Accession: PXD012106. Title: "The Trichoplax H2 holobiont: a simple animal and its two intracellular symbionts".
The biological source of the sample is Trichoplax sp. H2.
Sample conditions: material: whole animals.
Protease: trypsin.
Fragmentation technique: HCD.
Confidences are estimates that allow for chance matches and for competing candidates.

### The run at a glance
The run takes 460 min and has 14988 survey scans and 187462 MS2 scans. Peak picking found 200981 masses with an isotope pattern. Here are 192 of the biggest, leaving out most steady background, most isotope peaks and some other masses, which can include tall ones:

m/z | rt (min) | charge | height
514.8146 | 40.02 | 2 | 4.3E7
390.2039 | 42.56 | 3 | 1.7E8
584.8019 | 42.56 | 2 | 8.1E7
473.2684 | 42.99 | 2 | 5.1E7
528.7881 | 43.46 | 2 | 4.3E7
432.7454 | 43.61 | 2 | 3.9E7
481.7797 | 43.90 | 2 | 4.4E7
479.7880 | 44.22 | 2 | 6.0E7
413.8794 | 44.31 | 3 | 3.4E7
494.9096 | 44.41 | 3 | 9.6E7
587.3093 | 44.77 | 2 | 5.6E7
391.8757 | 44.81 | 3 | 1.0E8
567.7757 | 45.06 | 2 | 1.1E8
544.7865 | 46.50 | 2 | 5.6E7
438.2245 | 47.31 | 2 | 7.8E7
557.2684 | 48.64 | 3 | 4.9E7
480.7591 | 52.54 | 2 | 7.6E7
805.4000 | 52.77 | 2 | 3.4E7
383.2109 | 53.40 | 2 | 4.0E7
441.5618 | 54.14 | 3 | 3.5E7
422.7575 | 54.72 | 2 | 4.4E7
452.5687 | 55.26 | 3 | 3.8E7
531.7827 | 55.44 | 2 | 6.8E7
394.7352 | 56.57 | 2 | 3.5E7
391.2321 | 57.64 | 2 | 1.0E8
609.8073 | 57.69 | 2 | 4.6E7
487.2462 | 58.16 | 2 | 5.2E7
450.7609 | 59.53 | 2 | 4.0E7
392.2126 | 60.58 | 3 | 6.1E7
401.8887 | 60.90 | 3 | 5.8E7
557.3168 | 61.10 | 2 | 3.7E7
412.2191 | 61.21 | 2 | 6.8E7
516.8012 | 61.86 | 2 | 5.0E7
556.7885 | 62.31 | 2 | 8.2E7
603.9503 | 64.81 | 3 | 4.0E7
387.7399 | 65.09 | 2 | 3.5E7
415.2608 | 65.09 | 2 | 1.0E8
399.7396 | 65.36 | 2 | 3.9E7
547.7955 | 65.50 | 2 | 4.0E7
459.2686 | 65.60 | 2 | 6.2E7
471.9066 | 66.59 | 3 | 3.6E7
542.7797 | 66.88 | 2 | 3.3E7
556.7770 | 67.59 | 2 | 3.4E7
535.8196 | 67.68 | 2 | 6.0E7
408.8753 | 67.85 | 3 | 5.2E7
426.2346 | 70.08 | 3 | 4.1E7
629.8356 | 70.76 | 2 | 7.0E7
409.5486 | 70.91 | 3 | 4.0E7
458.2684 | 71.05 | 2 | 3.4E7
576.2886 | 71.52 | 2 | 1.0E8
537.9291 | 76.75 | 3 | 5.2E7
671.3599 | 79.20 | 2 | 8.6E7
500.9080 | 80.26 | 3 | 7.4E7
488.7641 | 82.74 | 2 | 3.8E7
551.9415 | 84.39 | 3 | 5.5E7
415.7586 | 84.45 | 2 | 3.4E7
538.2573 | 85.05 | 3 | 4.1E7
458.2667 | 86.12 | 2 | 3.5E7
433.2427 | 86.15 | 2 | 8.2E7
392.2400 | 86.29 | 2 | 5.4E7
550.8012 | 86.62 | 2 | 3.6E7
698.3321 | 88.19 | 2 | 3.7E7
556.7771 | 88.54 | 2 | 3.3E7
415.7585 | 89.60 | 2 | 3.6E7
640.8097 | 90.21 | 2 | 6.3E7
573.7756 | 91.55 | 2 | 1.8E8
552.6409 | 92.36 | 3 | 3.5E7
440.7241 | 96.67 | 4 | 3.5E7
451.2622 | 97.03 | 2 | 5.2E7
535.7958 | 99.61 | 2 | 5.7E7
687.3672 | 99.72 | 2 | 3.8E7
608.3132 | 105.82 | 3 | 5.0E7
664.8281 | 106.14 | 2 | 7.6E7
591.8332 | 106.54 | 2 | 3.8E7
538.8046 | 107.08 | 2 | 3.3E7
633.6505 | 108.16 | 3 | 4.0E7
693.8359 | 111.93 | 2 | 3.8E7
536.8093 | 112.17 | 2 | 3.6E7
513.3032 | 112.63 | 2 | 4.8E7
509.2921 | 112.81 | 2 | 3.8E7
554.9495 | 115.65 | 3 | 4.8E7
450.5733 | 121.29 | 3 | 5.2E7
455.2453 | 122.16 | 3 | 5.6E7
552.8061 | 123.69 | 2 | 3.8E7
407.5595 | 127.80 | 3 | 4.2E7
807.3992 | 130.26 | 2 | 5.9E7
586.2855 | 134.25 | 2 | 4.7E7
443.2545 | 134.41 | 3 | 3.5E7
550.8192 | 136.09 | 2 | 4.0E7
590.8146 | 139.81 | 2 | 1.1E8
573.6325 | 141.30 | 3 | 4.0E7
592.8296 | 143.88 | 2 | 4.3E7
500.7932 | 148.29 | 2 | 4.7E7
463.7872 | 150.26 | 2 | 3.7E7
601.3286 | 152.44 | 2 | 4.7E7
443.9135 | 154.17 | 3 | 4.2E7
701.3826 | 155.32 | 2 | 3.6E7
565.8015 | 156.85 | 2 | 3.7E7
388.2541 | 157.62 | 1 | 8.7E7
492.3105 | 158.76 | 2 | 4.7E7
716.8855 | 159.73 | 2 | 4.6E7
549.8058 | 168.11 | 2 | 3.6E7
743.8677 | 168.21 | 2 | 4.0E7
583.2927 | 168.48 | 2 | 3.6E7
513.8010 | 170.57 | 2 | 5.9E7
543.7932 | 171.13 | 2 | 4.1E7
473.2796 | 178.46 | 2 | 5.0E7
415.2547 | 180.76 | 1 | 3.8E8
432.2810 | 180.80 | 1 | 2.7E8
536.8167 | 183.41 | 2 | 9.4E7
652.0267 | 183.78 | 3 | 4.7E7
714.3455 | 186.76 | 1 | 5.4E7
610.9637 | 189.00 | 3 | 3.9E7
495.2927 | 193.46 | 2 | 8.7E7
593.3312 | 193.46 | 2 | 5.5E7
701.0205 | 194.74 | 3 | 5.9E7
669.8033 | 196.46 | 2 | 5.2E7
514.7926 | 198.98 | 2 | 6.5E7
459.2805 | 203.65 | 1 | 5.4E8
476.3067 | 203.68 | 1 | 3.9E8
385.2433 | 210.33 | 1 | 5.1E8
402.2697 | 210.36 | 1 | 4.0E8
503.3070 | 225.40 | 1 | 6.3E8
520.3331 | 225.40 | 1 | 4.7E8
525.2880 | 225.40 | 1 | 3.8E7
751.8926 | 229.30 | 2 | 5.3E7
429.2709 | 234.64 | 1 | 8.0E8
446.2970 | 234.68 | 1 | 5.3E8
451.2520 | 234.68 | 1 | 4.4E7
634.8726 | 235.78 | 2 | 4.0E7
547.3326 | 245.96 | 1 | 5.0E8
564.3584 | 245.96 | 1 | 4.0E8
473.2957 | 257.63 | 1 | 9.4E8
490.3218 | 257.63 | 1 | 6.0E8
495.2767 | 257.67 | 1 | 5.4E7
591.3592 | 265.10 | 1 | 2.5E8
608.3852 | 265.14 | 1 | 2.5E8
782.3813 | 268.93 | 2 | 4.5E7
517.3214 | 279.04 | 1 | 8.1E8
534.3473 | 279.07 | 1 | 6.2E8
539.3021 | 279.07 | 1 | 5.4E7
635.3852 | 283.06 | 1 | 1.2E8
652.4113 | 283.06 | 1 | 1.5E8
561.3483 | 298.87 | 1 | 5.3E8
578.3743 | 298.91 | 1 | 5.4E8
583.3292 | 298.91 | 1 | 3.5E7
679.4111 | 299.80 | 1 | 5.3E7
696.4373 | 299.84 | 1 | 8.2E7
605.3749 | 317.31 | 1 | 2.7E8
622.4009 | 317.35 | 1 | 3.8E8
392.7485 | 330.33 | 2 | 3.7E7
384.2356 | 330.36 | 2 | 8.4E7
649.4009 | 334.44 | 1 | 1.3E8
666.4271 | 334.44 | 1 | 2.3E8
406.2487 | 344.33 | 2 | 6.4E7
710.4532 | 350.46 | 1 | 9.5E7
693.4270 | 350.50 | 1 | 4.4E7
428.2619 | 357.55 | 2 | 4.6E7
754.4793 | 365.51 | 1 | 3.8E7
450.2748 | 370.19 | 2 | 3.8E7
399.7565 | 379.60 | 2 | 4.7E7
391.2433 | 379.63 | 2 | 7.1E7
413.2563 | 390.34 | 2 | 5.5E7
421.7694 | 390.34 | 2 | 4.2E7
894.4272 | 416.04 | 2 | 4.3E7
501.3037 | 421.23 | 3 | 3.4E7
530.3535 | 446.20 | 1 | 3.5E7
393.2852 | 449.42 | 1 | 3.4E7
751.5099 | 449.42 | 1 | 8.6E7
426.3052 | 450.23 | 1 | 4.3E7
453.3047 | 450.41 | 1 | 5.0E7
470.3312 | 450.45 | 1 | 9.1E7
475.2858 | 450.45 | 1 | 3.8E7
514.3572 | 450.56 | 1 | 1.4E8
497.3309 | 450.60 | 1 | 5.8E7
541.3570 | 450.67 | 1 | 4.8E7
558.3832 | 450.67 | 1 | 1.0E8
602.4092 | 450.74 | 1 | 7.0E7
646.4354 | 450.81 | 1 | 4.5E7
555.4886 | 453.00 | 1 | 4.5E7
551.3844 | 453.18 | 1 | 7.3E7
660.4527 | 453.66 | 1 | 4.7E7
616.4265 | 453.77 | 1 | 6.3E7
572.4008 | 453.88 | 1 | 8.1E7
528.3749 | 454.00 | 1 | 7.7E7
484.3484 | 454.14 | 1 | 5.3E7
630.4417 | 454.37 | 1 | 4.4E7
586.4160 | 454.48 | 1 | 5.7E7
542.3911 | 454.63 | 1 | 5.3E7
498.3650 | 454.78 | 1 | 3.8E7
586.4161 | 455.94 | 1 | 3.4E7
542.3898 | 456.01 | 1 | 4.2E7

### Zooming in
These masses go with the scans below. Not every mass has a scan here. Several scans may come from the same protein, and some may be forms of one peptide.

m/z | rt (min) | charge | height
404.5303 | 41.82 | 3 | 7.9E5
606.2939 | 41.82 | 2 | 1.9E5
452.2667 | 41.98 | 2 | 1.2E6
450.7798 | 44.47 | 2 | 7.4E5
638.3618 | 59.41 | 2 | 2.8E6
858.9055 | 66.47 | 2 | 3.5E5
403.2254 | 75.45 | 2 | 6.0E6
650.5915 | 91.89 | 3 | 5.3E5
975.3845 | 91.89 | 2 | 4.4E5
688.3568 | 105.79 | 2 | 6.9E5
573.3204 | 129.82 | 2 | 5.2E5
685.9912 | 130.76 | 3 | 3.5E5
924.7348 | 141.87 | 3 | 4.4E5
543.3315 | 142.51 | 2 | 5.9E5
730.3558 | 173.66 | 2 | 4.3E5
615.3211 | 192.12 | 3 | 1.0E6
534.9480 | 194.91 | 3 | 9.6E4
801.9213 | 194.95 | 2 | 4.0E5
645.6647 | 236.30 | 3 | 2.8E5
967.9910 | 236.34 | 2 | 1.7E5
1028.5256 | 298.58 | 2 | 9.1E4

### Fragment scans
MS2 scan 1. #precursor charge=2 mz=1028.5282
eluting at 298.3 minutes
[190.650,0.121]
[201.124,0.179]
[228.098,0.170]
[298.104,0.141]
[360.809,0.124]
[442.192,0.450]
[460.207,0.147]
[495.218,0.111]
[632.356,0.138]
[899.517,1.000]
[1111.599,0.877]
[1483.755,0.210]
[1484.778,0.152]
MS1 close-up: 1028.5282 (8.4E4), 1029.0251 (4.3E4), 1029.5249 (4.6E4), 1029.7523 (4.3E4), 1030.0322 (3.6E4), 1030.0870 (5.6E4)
Ion assignments: 632.36 -> y6+ | 899.52 -> y9+ | 1111.60 -> y11+ | 1483.76 -> y15+ | 460.21 -> b5+ | 228.10 -> b3-H2O+ | 442.19 -> b5-H2O+
Peptide candidates:
1. SASVDLGSDIPDPGIVLDGTK, probability 90%
Protein: a variant or close relative of Uncharacterized protein (TRIADDRAFT_64349, B3SAV4, Trichoplax adhaerens)

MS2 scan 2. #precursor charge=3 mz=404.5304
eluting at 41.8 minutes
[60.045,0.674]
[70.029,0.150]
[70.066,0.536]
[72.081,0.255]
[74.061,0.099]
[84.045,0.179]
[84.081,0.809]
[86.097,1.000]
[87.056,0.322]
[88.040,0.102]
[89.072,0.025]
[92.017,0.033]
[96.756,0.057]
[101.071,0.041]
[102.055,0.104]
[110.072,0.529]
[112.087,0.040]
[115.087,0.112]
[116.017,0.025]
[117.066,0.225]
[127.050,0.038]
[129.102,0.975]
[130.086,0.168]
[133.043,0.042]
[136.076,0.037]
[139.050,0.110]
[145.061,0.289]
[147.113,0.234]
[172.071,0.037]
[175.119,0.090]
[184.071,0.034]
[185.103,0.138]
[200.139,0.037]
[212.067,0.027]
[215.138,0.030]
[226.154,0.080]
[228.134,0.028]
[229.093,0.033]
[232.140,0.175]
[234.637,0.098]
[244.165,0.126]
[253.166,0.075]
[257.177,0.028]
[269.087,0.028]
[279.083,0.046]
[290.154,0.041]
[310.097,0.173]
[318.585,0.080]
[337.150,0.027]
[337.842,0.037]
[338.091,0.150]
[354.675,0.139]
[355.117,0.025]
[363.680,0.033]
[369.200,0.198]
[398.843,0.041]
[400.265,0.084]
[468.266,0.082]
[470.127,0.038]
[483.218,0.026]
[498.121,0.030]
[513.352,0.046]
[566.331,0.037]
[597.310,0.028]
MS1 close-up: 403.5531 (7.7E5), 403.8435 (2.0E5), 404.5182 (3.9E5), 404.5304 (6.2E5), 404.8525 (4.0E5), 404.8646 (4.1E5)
Ion assignments: 175.12 -> y1+ | 232.14 -> y2+ | 369.20 -> y3+ | 185.10 -> y3++ | 468.27 -> y4+ | 234.64 -> y4++ | 597.31 -> y5+ | 363.68 -> y6++ | 145.06 -> b2+ | 290.15 -> y5-H2O++ | 354.68 -> y6-H2O++ | 127.05 -> b2-H2O+ | 60.05 -> a1+ | 117.07 -> a2+ | 172.07 -> GN internal | 200.14 -> NL-CO internal | 228.13 -> NL internal | 229.09 -> NN internal | 72.08 -> V immonium | 84.05 -> E-H2O immonium | 86.10 -> L/I immonium | 87.06 -> N immonium | 102.06 -> E immonium | 110.07 -> H immonium | 112.09 -> R-NH3 immonium
Peptide candidates:
1. SGNNLEEVHGR, probability 99%
Protein: ApaG domain-containing protein (TRIADDRAFT_58326, B3S1K9, Trichoplax adhaerens)

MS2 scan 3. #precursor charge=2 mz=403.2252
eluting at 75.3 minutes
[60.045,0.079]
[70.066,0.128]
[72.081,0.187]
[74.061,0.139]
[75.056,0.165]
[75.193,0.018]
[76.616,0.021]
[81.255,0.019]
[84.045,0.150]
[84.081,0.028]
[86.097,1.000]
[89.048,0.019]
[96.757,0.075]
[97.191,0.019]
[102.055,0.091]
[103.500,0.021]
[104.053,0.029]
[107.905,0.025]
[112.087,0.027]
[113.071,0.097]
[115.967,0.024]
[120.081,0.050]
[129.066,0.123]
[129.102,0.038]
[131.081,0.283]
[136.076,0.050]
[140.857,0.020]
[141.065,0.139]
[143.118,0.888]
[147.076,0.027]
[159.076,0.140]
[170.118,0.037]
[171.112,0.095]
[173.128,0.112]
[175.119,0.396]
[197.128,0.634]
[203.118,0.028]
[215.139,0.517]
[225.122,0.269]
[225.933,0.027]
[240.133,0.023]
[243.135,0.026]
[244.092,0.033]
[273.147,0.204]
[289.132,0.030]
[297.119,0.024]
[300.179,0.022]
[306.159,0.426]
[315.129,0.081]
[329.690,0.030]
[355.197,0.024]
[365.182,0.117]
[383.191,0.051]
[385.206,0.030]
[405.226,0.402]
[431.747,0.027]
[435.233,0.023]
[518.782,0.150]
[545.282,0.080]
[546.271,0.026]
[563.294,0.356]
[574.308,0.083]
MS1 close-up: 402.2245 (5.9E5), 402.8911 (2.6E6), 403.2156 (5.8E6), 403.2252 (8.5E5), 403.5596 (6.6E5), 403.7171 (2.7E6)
Ion assignments: no assignments
Peptide candidates: none found

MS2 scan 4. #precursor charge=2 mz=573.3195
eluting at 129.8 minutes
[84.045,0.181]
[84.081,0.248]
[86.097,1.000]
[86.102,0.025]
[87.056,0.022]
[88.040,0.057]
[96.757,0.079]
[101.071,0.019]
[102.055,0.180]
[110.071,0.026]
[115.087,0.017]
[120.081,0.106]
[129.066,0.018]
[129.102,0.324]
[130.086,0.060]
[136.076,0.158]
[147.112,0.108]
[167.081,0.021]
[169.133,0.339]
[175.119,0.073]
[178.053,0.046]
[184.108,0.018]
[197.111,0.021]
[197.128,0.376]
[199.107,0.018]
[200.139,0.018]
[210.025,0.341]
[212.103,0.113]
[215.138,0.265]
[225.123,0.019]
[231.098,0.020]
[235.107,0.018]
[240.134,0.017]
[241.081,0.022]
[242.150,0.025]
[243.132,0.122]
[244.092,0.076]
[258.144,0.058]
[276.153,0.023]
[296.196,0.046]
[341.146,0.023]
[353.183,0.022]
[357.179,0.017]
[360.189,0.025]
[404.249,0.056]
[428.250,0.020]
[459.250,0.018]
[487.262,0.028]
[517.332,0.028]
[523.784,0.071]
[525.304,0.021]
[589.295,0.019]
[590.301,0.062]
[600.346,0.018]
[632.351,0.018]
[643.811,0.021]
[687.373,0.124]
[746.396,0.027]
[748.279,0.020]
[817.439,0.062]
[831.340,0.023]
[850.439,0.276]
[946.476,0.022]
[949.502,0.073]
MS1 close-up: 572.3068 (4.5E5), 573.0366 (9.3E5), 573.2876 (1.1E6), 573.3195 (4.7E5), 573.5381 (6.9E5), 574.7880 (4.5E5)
Ion assignments: 175.12 -> y1+ | 487.26 -> y4+ | 600.35 -> y5+ | 687.37 -> y6+ | 850.44 -> y7+ | 949.50 -> y8+ | 523.78 -> y9++ | 197.13 -> b2+ | 296.20 -> b3+ | 169.13 -> a2+ | 184.11 -> NP-CO internal | 212.10 -> NP internal | 215.14 -> LT internal | 360.19 -> PVY internal | 86.10 -> L/I immonium | 87.06 -> N immonium | 136.08 -> Y immonium
Peptide candidates:
1. VPVYSLTNPR, probability 99%
Protein: mRNA decay factor PAT1 domain-containing protein (TRIADDRAFT_54328, B3RRQ6, Trichoplax adhaerens)
Probable second peptide in the scan: IEEFKDQLPNEEANDLKEK (4+), giving 147.11 -> y1+ | 243.13 -> b2+ | 276.15 -> y2+ | 404.25 -> y3+ | 517.33 -> y4+ | 817.44 -> y7+ | 946.48 -> y8+

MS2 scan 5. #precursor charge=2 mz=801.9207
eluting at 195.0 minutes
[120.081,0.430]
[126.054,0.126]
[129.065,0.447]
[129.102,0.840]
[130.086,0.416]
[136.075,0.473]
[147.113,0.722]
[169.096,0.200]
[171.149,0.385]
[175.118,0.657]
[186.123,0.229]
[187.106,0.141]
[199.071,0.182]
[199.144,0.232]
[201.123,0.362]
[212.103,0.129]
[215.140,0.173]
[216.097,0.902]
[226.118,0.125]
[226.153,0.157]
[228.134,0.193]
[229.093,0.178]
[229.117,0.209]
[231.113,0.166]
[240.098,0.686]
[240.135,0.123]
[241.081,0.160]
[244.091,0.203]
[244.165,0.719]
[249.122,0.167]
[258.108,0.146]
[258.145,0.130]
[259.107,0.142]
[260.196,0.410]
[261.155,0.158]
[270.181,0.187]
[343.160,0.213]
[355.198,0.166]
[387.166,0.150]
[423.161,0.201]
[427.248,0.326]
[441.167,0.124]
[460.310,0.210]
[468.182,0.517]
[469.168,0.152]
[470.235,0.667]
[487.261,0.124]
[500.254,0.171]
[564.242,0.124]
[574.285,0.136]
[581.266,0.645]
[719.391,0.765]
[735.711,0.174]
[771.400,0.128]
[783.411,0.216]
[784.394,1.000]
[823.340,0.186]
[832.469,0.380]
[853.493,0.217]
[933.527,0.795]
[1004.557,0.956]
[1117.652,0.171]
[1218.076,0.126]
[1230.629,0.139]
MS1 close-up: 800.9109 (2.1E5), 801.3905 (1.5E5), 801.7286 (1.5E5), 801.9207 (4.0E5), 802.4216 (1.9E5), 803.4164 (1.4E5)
Ion assignments: 147.11 -> y1+ | 260.20 -> y2+ | 460.31 -> y4+ | 719.39 -> y7+ | 832.47 -> y8+ | 933.53 -> y9+ | 1004.56 -> y10+ | 1117.65 -> y11+ | 258.11 -> b2+ | 129.10 -> y1-H2O+ | 130.09 -> y1-NH3+ | 240.10 -> b2-H2O+ | 241.08 -> b2-NH3+ | 468.18 -> b4-H2O+ | 469.17 -> b4-NH3+ | 581.27 -> b5-H2O+ | 240.14 -> LSG-H2O internal | 258.15 -> LSG internal | 470.24 -> QNNL internal
Peptide candidates:
1. EQNNLATLSGDSIIK, probability 99%
Protein: mRNA decay factor PAT1 domain-containing protein (TRIADDRAFT_54328, B3RRQ6, Trichoplax adhaerens)

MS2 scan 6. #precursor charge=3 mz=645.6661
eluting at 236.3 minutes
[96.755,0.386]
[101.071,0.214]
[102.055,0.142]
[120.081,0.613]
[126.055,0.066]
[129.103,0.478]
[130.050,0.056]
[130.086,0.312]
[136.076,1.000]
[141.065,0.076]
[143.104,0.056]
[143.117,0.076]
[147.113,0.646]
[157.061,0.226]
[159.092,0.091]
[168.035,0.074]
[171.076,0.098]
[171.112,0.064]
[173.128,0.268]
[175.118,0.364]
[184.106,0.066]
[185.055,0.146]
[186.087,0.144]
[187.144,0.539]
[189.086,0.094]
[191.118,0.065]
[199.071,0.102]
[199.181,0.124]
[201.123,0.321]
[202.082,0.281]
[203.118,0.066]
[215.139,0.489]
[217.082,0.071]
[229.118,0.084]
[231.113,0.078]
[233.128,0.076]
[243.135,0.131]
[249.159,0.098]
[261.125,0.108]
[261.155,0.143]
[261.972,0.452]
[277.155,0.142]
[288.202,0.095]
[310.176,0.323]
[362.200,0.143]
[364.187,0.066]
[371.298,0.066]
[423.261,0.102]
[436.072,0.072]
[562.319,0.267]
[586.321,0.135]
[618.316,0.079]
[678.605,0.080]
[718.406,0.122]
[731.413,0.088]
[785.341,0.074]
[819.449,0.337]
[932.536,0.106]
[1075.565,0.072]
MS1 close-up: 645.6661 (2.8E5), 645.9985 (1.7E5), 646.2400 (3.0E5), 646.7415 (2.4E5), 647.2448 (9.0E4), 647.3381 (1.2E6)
Ion assignments: 147.11 -> y1+ | 261.16 -> y2+ | 362.20 -> y3+ | 562.32 -> y5+ | 718.41 -> y7+ | 819.45 -> y8+ | 932.54 -> y9+ | 202.08 -> b2+ | 129.10 -> y1-H2O+ | 130.09 -> y1-NH3+ | 185.06 -> b2-NH3+ | 101.07 -> Q immonium | 136.08 -> Y immonium
Peptide candidates:
1. SNPYDNAQLLTGVSLTNK, probability 90%
Protein: Uncharacterized protein (TRIADDRAFT_64349, B3SAV4, Trichoplax adhaerens)

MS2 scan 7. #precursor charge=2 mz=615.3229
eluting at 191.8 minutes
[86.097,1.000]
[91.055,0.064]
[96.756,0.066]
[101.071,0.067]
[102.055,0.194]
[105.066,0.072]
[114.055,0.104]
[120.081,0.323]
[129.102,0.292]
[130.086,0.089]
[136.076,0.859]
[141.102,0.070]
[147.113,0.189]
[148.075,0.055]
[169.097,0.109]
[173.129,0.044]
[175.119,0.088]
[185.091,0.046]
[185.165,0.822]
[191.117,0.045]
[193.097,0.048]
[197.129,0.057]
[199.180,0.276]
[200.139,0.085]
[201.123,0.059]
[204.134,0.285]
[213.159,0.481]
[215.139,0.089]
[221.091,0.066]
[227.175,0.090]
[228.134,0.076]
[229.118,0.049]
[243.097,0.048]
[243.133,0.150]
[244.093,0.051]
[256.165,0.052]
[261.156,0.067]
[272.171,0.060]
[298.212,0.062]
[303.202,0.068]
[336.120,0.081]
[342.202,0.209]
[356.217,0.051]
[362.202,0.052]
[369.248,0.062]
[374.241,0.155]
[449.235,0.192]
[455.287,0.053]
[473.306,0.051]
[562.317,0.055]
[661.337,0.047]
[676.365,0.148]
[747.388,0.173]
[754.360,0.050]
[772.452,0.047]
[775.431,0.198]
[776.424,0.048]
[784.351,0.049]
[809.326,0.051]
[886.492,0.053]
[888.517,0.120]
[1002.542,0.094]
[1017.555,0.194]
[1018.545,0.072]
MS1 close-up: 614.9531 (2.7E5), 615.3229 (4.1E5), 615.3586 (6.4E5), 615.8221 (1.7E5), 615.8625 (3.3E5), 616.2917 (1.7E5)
Ion assignments: 147.11 -> y1+ | 204.13 -> y2+ | 303.20 -> y3+ | 374.24 -> y4+ | 473.31 -> y5+ | 772.45 -> y8+ | 886.49 -> y9+ | 114.06 -> b1+ | 243.10 -> b2+ | 129.10 -> y1-H2O+ | 130.09 -> y1-NH3+ | 228.13 -> AVG internal | 86.10 -> L/I immonium | 102.06 -> E immonium
Peptide candidates:
1. (ac)-AETNDALVAVGK, probability 99%
Protein: Choline kinase N-terminal domain-containing protein (TRIADDRAFT_51956, B3RLC3, Trichoplax adhaerens)
Probable second peptide in the scan: VLELVNISTNK (2+), giving 213.16 -> b2+ | 261.16 -> y2+ | 342.20 -> b3+ | 362.20 -> y3+ | 449.24 -> y4+ | 455.29 -> b4+ | 562.32 -> y5+ | 676.37 -> y6+ | 775.43 -> y7+ | 888.52 -> y8+ | 1017.56 -> y9+

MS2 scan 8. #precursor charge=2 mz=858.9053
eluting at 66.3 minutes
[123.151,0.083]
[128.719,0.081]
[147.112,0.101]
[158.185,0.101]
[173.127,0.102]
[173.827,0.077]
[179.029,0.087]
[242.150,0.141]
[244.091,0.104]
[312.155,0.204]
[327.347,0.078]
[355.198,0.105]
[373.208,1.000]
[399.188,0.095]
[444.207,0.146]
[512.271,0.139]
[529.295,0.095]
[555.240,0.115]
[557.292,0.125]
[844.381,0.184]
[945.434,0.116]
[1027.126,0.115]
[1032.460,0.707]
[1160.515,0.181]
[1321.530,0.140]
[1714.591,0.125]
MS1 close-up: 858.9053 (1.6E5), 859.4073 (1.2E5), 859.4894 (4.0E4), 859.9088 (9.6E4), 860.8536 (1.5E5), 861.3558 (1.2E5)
Ion assignments: 147.11 -> y1+ | 373.21 -> y3+ | 844.38 -> y7+ | 945.43 -> y8+ | 1032.46 -> y9+ | 1160.52 -> y10+ | 444.21 -> b4+ | 557.29 -> b5+ | 355.20 -> y3-H2O+ | 312.16 -> b3-H2O+ | 173.13 -> a2+ | 529.30 -> a5+ | 242.15 -> LQ internal | 244.09 -> EN internal
Peptide candidates:
1. LSENLQSTNNNEPEK, probability 99%
Protein: Choline kinase N-terminal domain-containing protein (TRIADDRAFT_51956, B3RLC3, Trichoplax adhaerens)

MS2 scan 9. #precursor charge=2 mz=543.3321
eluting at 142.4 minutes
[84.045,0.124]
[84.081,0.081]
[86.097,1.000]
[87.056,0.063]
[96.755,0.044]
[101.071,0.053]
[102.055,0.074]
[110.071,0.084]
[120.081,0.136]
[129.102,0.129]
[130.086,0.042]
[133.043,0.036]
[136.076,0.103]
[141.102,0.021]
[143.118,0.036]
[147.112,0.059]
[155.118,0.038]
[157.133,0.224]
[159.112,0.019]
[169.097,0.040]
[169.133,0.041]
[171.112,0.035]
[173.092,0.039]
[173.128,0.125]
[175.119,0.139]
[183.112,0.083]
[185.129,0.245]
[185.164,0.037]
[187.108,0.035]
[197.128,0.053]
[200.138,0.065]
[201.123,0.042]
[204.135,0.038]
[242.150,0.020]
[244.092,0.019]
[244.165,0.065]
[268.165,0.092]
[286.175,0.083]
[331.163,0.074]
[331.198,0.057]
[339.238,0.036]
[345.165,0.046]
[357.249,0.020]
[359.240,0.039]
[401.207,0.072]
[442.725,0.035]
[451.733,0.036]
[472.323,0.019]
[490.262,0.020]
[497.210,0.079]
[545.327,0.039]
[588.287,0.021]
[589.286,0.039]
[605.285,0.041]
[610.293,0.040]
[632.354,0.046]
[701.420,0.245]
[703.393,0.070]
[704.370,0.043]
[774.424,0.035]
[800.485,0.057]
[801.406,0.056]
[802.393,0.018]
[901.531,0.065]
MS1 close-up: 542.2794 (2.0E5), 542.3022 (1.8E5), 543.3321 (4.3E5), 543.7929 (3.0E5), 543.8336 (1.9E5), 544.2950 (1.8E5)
Ion assignments: 147.11 -> y1+ | 244.17 -> y2+ | 331.20 -> y3+ | 545.33 -> y5+ | 701.42 -> y7+ | 800.49 -> y8+ | 901.53 -> y9+ | 185.13 -> b2+ | 286.18 -> b3+ | 129.10 -> y1-H2O+ | 130.09 -> y1-NH3+ | 268.17 -> b3-H2O+ | 157.13 -> a2+ | 173.09 -> AT internal | 173.13 -> TV-CO internal | 183.11 -> TV-H2O internal | 201.12 -> TV internal | 84.08 -> K-NH3 immonium | 86.10 -> L/I immonium
Peptide candidates:
1. LATVGVLTSPK, probability 99%
Protein: ApaG domain-containing protein (TRIADDRAFT_58326, B3S1K9, Trichoplax adhaerens)
Probable second peptide in the scan: HGSTNINEAAC(cam)LLAR (3+), giving 175.12 -> y1+ | 359.24 -> y3+ | 472.32 -> y4+ | 497.21 -> b5+ | 610.29 -> b6+ | 632.35 -> y5+ | 703.39 -> y6+ | 774.42 -> y7+

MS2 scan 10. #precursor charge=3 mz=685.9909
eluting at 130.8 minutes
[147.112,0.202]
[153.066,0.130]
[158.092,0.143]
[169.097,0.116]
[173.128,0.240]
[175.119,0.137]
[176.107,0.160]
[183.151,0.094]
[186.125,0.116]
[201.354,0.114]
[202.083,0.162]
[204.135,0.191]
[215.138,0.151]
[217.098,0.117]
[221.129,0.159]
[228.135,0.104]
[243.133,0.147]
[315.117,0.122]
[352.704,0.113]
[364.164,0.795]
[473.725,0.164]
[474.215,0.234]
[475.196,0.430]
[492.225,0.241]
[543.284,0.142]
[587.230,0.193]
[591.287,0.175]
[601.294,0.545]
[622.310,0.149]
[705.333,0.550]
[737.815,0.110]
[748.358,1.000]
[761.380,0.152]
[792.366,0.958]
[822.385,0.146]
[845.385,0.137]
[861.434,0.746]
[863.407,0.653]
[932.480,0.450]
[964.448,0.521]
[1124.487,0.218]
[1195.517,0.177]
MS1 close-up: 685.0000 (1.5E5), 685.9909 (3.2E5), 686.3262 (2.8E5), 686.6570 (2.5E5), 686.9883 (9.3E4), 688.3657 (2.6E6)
Ion assignments: 147.11 -> y1+ | 204.14 -> y2+ | 364.16 -> y3+ | 492.23 -> y4+ | 591.29 -> y5+ | 705.33 -> y6+ | 792.37 -> y7+ | 863.41 -> y8+ | 964.45 -> y9+ | 1124.49 -> y10+ | 1195.52 -> y11+ | 601.29 -> b6+ | 748.36 -> b7+ | 861.43 -> b8+ | 932.48 -> b9+ | 186.13 -> y2-H2O+ | 475.20 -> y4-NH3+ | 845.39 -> y8-H2O+ | 473.73 -> y9-H2O++ | 474.22 -> y9-NH3++ | 202.08 -> SN internal | 228.14 -> VQ internal
Peptide candidates:
1. KTDAGQFIAC(cam)TASNVQC(cam)GK, probability 99%
Protein: Uncharacterized protein (TRIADDRAFT_64349, B3SAV4, Trichoplax adhaerens)

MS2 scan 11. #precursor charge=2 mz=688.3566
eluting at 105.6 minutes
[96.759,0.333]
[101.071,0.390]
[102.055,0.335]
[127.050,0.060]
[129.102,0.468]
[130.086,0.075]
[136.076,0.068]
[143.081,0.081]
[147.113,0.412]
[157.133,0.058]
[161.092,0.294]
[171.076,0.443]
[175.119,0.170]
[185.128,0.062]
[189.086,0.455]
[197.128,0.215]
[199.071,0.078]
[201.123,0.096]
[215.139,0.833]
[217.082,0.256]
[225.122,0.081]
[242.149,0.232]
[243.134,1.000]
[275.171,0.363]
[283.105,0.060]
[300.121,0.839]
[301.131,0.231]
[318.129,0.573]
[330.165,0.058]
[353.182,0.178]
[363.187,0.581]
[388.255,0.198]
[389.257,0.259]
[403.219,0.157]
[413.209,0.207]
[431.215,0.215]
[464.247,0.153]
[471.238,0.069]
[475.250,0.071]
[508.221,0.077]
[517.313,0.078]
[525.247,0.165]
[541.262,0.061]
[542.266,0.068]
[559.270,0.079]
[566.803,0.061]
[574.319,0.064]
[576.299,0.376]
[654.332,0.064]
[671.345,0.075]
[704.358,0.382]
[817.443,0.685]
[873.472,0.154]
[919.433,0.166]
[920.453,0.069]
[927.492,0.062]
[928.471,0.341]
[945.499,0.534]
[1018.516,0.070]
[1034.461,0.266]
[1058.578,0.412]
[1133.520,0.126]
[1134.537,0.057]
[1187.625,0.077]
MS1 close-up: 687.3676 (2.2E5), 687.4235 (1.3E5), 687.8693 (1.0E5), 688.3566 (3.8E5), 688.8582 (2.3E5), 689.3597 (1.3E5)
Ion assignments: 147.11 -> y1+ | 363.19 -> y3+ | 576.30 -> y5+ | 704.36 -> y6+ | 817.44 -> y7+ | 945.50 -> y8+ | 1058.58 -> y9+ | 1187.63 -> y10+ | 189.09 -> b2+ | 318.13 -> b3+ | 431.22 -> b4+ | 559.27 -> b5+ | 129.10 -> y1-H2O+ | 130.09 -> y1-NH3+ | 927.49 -> y8-H2O+ | 928.47 -> y8-NH3+ | 464.25 -> y8-H2O++ | 171.08 -> b2-H2O+ | 300.12 -> b3-H2O+ | 413.21 -> b4-H2O+ | 541.26 -> b5-H2O+ | 161.09 -> a2+ | 403.22 -> a4+ | 199.07 -> SE-H2O internal | 215.14 -> EL-CO internal | 217.08 -> SE internal | 225.12 -> EL-H2O internal | 242.15 -> LQ internal | 243.13 -> EL internal | 330.17 -> SEL internal | 101.07 -> Q immonium | 102.06 -> E immonium
Peptide candidates:
1. TSELQLQNVSEK, probability 99%
Protein: Choline kinase N-terminal domain-containing protein (TRIADDRAFT_51956, B3RLC3, Trichoplax adhaerens)

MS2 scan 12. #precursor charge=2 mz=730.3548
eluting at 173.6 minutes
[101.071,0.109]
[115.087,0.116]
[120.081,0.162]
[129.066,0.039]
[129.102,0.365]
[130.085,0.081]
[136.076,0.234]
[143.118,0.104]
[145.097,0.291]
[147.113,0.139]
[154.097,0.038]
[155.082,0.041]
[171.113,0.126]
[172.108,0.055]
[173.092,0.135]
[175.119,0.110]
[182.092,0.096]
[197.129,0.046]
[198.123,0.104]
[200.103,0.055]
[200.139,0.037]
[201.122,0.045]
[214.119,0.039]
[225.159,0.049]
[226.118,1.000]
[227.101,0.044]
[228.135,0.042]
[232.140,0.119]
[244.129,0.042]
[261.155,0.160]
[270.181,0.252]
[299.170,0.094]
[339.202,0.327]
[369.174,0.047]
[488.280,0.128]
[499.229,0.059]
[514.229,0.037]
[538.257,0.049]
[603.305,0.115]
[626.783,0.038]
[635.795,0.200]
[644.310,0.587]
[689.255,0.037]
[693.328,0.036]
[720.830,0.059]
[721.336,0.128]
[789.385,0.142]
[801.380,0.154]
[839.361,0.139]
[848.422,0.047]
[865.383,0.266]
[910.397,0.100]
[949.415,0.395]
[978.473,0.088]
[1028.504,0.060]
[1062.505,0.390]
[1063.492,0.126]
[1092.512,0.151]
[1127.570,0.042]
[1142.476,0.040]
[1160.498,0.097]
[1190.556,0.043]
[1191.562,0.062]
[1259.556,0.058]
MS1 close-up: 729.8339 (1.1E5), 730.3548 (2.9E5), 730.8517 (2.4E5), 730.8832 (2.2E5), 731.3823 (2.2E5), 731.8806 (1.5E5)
Ion assignments: 147.11 -> y1+ | 261.16 -> y2+ | 488.28 -> y4+ | 603.31 -> y5+ | 789.39 -> y6+ | 949.42 -> y7+ | 1062.51 -> y8+ | 1190.56 -> y9+ | 644.31 -> y10++ | 173.09 -> b2+ | 129.10 -> y1-H2O+ | 130.09 -> y1-NH3+ | 244.13 -> y2-NH3+ | 635.80 -> y10-NH3++ | 155.08 -> b2-H2O+ | 145.10 -> a2+ | 721.34 -> parent-H2O++ | 339.20 -> PQI internal | 499.23 -> PQIC(cam) internal | 101.07 -> Q immonium | 1191.56 -> y9+ isotope
Peptide candidates:
1. TAPQIC(cam)WDNLNK, probability 99%
Protein: Uncharacterized protein (TRIADDRAFT_64349, B3SAV4, Trichoplax adhaerens)
Probable second peptide in the scan: GIVVNIGDNTVM(ox)GR (2+), giving 171.11 -> b2+ | 175.12 -> y1+ | 232.14 -> y2+ | 270.18 -> b3+ | 693.33 -> y6+ | 865.38 -> y8+ | 1092.51 -> y10+

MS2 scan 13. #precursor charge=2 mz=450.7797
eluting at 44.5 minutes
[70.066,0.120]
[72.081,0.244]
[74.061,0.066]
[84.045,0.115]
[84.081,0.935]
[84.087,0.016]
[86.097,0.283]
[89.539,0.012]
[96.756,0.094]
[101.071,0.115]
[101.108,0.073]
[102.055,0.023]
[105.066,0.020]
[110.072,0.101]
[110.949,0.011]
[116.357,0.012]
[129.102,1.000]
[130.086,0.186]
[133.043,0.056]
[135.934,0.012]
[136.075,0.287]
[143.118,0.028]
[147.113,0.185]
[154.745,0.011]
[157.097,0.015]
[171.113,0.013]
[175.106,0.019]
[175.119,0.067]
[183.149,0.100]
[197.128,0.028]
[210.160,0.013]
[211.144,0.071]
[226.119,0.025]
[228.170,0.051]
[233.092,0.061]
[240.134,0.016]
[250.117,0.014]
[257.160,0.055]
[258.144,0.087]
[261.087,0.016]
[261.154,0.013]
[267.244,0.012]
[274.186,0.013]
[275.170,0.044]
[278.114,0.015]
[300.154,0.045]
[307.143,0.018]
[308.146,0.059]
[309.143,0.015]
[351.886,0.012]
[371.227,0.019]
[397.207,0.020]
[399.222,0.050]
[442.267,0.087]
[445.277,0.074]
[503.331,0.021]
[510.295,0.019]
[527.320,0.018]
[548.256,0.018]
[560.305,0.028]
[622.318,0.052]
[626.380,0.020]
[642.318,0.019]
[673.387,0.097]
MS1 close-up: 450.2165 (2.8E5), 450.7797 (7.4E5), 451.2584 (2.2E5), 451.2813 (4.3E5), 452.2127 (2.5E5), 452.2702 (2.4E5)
Ion assignments: 147.11 -> y1+ | 275.17 -> y2+ | 445.28 -> y4+ | 560.31 -> y5+ | 673.39 -> y6+ | 228.17 -> b2+ | 527.32 -> b5+ | 626.38 -> b6+ | 129.10 -> y1-H2O+ | 130.09 -> y1-NH3+ | 257.16 -> y2-H2O+ | 258.14 -> y2-NH3+ | 210.16 -> b2-H2O+ | 211.14 -> b2-NH3+ | 510.30 -> b5-NH3+ | 101.11 -> a1+ | 442.27 -> parent-NH3++ | 300.15 -> IDA internal | 399.22 -> VIDA internal | 72.08 -> V immonium | 84.05 -> Q-NH3 immonium | 84.08 -> K-NH3 immonium | 86.10 -> L/I immonium | 101.07 -> Q immonium
Peptide candidates:
1. KVIDAVQK, probability 99%
Protein: mRNA decay factor PAT1 domain-containing protein (TRIADDRAFT_54328, B3RRQ6, Trichoplax adhaerens)

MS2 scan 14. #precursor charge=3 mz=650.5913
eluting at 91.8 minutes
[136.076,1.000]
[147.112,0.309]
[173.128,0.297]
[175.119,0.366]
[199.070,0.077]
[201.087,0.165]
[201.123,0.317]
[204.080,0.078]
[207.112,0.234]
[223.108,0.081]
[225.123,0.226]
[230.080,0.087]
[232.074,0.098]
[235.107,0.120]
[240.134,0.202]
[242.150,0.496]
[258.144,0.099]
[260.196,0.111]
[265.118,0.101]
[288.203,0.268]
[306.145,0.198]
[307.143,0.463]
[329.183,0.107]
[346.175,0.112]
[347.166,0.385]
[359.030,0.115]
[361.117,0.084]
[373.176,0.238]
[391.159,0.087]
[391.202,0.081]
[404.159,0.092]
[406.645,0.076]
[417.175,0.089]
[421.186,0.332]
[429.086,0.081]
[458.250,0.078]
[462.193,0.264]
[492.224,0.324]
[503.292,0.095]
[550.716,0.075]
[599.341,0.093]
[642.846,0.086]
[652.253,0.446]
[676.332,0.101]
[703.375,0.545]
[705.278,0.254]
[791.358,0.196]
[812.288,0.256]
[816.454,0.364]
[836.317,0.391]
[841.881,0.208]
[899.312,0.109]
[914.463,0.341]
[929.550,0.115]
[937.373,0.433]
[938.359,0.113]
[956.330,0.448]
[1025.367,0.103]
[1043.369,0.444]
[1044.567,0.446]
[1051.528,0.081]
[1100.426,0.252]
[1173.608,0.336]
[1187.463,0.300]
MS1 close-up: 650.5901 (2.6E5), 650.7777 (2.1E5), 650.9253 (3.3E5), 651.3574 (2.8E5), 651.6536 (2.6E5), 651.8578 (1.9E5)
Ion assignments: 147.11 -> y1+ | 307.14 -> y2+ | 421.19 -> y3+ | 492.22 -> y4+ | 652.25 -> y5+ | 812.29 -> y6+ | 406.65 -> y6++ | 899.31 -> y7+ | 956.33 -> y8+ | 1043.37 -> y9+ | 242.15 -> b2+ | 329.18 -> b3+ | 676.33 -> b6+ | 404.16 -> y3-NH3+ | 1025.37 -> y9-H2O+ | 225.12 -> b2-NH3+ | 306.15 -> SFA internal | 361.12 -> AEC(cam) internal
Peptide candidates:
1. LQSFAEC(cam)ASGSC(cam)C(cam)ANC(cam)K, probability 99%
Protein: Uncharacterized protein (TRIADDRAFT_64349, B3SAV4, Trichoplax adhaerens)
Probable second peptide in the scan: KEDLIAEQSLR (2+), giving 175.12 -> y1+ | 258.14 -> b2+ | 288.20 -> y2+ | 503.29 -> y4+ | 599.34 -> b5+ | 703.38 -> y6+ | 816.45 -> y7+ | 1044.57 -> y9+ | 1173.61 -> y10+

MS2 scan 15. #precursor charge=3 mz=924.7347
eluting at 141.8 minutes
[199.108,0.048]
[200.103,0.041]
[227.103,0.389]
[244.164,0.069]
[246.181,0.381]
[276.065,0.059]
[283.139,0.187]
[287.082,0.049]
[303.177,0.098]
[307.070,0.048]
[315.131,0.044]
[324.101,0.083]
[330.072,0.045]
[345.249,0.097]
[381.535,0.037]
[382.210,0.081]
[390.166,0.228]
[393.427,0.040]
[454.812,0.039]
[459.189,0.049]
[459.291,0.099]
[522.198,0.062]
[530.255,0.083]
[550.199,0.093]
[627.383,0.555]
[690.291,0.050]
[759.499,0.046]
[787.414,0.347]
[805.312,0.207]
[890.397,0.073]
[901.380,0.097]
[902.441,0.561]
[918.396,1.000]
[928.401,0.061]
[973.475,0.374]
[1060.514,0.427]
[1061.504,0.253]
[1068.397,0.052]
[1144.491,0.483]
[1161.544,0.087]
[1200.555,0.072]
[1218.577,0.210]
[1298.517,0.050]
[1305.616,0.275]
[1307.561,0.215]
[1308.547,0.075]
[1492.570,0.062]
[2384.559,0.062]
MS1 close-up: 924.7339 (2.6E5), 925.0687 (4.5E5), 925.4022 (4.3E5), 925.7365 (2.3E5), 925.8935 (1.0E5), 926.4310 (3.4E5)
Ion assignments: 246.18 -> y2+ | 345.25 -> y3+ | 459.29 -> y4+ | 627.38 -> y6+ | 787.41 -> y7+ | 902.44 -> y8+ | 973.48 -> y9+ | 1060.51 -> y10+ | 1161.54 -> y11+ | 1218.58 -> y12+ | 1305.62 -> y13+ | 530.26 -> b5+ | 690.29 -> b6+ | 805.31 -> b7+ | 918.40 -> b8+ | 1144.49 -> b10+ | 1307.56 -> b11+ | 1200.56 -> y12-H2O+ | 901.38 -> b8-NH3+ | 890.40 -> a8+ | 199.11 -> PE-CO internal | 227.10 -> PE internal | 276.07 -> DC(cam) internal | 283.14 -> PAN internal | 324.10 -> YC(cam) internal | 382.21 -> PANV internal | 390.17 -> PEY internal | 550.20 -> PEYC(cam) internal
Peptide candidates:
1. KATNDC(cam)DLPEYC(cam)SGTSADC(cam)PANVVK, probability 99%
Protein: Uncharacterized protein (TRIADDRAFT_64349, B3SAV4, Trichoplax adhaerens)

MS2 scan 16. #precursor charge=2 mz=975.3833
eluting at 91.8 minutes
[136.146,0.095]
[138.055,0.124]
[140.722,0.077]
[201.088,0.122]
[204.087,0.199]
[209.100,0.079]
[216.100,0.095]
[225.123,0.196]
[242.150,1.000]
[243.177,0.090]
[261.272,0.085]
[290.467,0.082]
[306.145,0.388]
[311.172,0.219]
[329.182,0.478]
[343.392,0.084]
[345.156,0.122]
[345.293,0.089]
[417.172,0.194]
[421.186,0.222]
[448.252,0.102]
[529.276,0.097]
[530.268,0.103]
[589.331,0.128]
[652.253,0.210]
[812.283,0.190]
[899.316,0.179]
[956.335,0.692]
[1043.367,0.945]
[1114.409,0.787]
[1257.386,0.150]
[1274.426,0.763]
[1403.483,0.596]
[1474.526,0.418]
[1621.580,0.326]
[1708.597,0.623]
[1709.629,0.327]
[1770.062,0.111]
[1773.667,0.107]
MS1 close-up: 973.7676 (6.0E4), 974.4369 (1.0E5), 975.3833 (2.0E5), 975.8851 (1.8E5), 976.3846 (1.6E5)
Same neutral mass as scan 14, in a different charge state and at about the same time. The peaks in common include that scan's b2+, b3+, y3+, y5+, y6+, y7+, y8+ and y9+.
Ion assignments: 421.19 -> y3+ | 652.25 -> y5+ | 812.28 -> y6+ | 899.32 -> y7+ | 956.34 -> y8+ | 1043.37 -> y9+ | 1114.41 -> y10+ | 1274.43 -> y11+ | 1403.48 -> y12+ | 1474.53 -> y13+ | 1621.58 -> y14+ | 1708.60 -> y15+ | 242.15 -> b2+ | 329.18 -> b3+ | 225.12 -> b2-NH3+ | 311.17 -> b3-H2O+ | 529.28 -> b5-H2O+ | 201.09 -> AE internal | 216.10 -> QS internal | 306.15 -> SFA internal
Peptide candidates:
1. LQSFAEC(cam)ASGSC(cam)C(cam)ANC(cam)K, probability 99%
Protein: Uncharacterized protein (TRIADDRAFT_64349, B3SAV4, Trichoplax adhaerens)

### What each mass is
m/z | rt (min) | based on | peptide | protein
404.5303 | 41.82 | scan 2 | SGNNLEEVHGR | ApaG domain-containing protein (B3S1K9)
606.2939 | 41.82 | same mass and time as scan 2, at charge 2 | SGNNLEEVHGR | ApaG domain-containing protein (B3S1K9)
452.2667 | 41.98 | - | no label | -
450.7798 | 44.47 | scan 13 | KVIDAVQK | mRNA decay factor PAT1 domain-containing protein (B3RRQ6)
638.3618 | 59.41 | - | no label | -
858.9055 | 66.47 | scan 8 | LSENLQSTNNNEPEK | Choline kinase N-terminal domain-containing protein (B3RLC3)
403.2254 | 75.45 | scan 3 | no label | -
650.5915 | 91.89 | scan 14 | LQSFAEC(cam)ASGSC(cam)C(cam)ANC(cam)K | Uncharacterized protein (B3SAV4)
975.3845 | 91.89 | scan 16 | LQSFAEC(cam)ASGSC(cam)C(cam)ANC(cam)K | Uncharacterized protein (B3SAV4)
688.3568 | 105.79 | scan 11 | TSELQLQNVSEK | Choline kinase N-terminal domain-containing protein (B3RLC3)
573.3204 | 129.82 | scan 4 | VPVYSLTNPR | mRNA decay factor PAT1 domain-containing protein (B3RRQ6)
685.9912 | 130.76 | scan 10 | KTDAGQFIAC(cam)TASNVQC(cam)GK | Uncharacterized protein (B3SAV4)
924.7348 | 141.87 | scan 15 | KATNDC(cam)DLPEYC(cam)SGTSADC(cam)PANVVK | Uncharacterized protein (B3SAV4)
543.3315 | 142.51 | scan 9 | LATVGVLTSPK | ApaG domain-containing protein (B3S1K9)
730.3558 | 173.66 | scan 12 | TAPQIC(cam)WDNLNK | Uncharacterized protein (B3SAV4)
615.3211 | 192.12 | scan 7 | (ac)-AETNDALVAVGK | Choline kinase N-terminal domain-containing protein (B3RLC3)
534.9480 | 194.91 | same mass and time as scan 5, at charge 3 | EQNNLATLSGDSIIK | mRNA decay factor PAT1 domain-containing protein (B3RRQ6)
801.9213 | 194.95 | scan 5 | EQNNLATLSGDSIIK | mRNA decay factor PAT1 domain-containing protein (B3RRQ6)
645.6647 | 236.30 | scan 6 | SNPYDNAQLLTGVSLTNK | Uncharacterized protein (B3SAV4)
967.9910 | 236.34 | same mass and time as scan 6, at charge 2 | SNPYDNAQLLTGVSLTNK | Uncharacterized protein (B3SAV4)
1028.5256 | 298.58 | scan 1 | SASVDLGSDIPDPGIVLDGTK | a variant or close relative of Uncharacterized protein (B3SAV4)

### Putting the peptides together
- Scans 1, 6, 10, 12, 14, 15 and 16: 6 peptides of Uncharacterized protein (TRIADDRAFT_64349, B3SAV4, Trichoplax adhaerens) or of its close relatives.
- Scans 2 and 9: 2 peptides of ApaG domain-containing protein (TRIADDRAFT_58326, B3S1K9, Trichoplax adhaerens). These scans cover residues 34-44 and 265-275 of its 299 residues.
- Scans 4, 5 and 13: 3 peptides of mRNA decay factor PAT1 domain-containing protein (TRIADDRAFT_54328, B3RRQ6, Trichoplax adhaerens). These scans cover residues 110-124 and 386-403 of its 696 residues.
- Scans 7, 8 and 11: 3 peptides of Choline kinase N-terminal domain-containing protein (TRIADDRAFT_51956, B3RLC3, Trichoplax adhaerens). These scans cover residues 2-13, 43-57 and 112-123 of its 354 residues.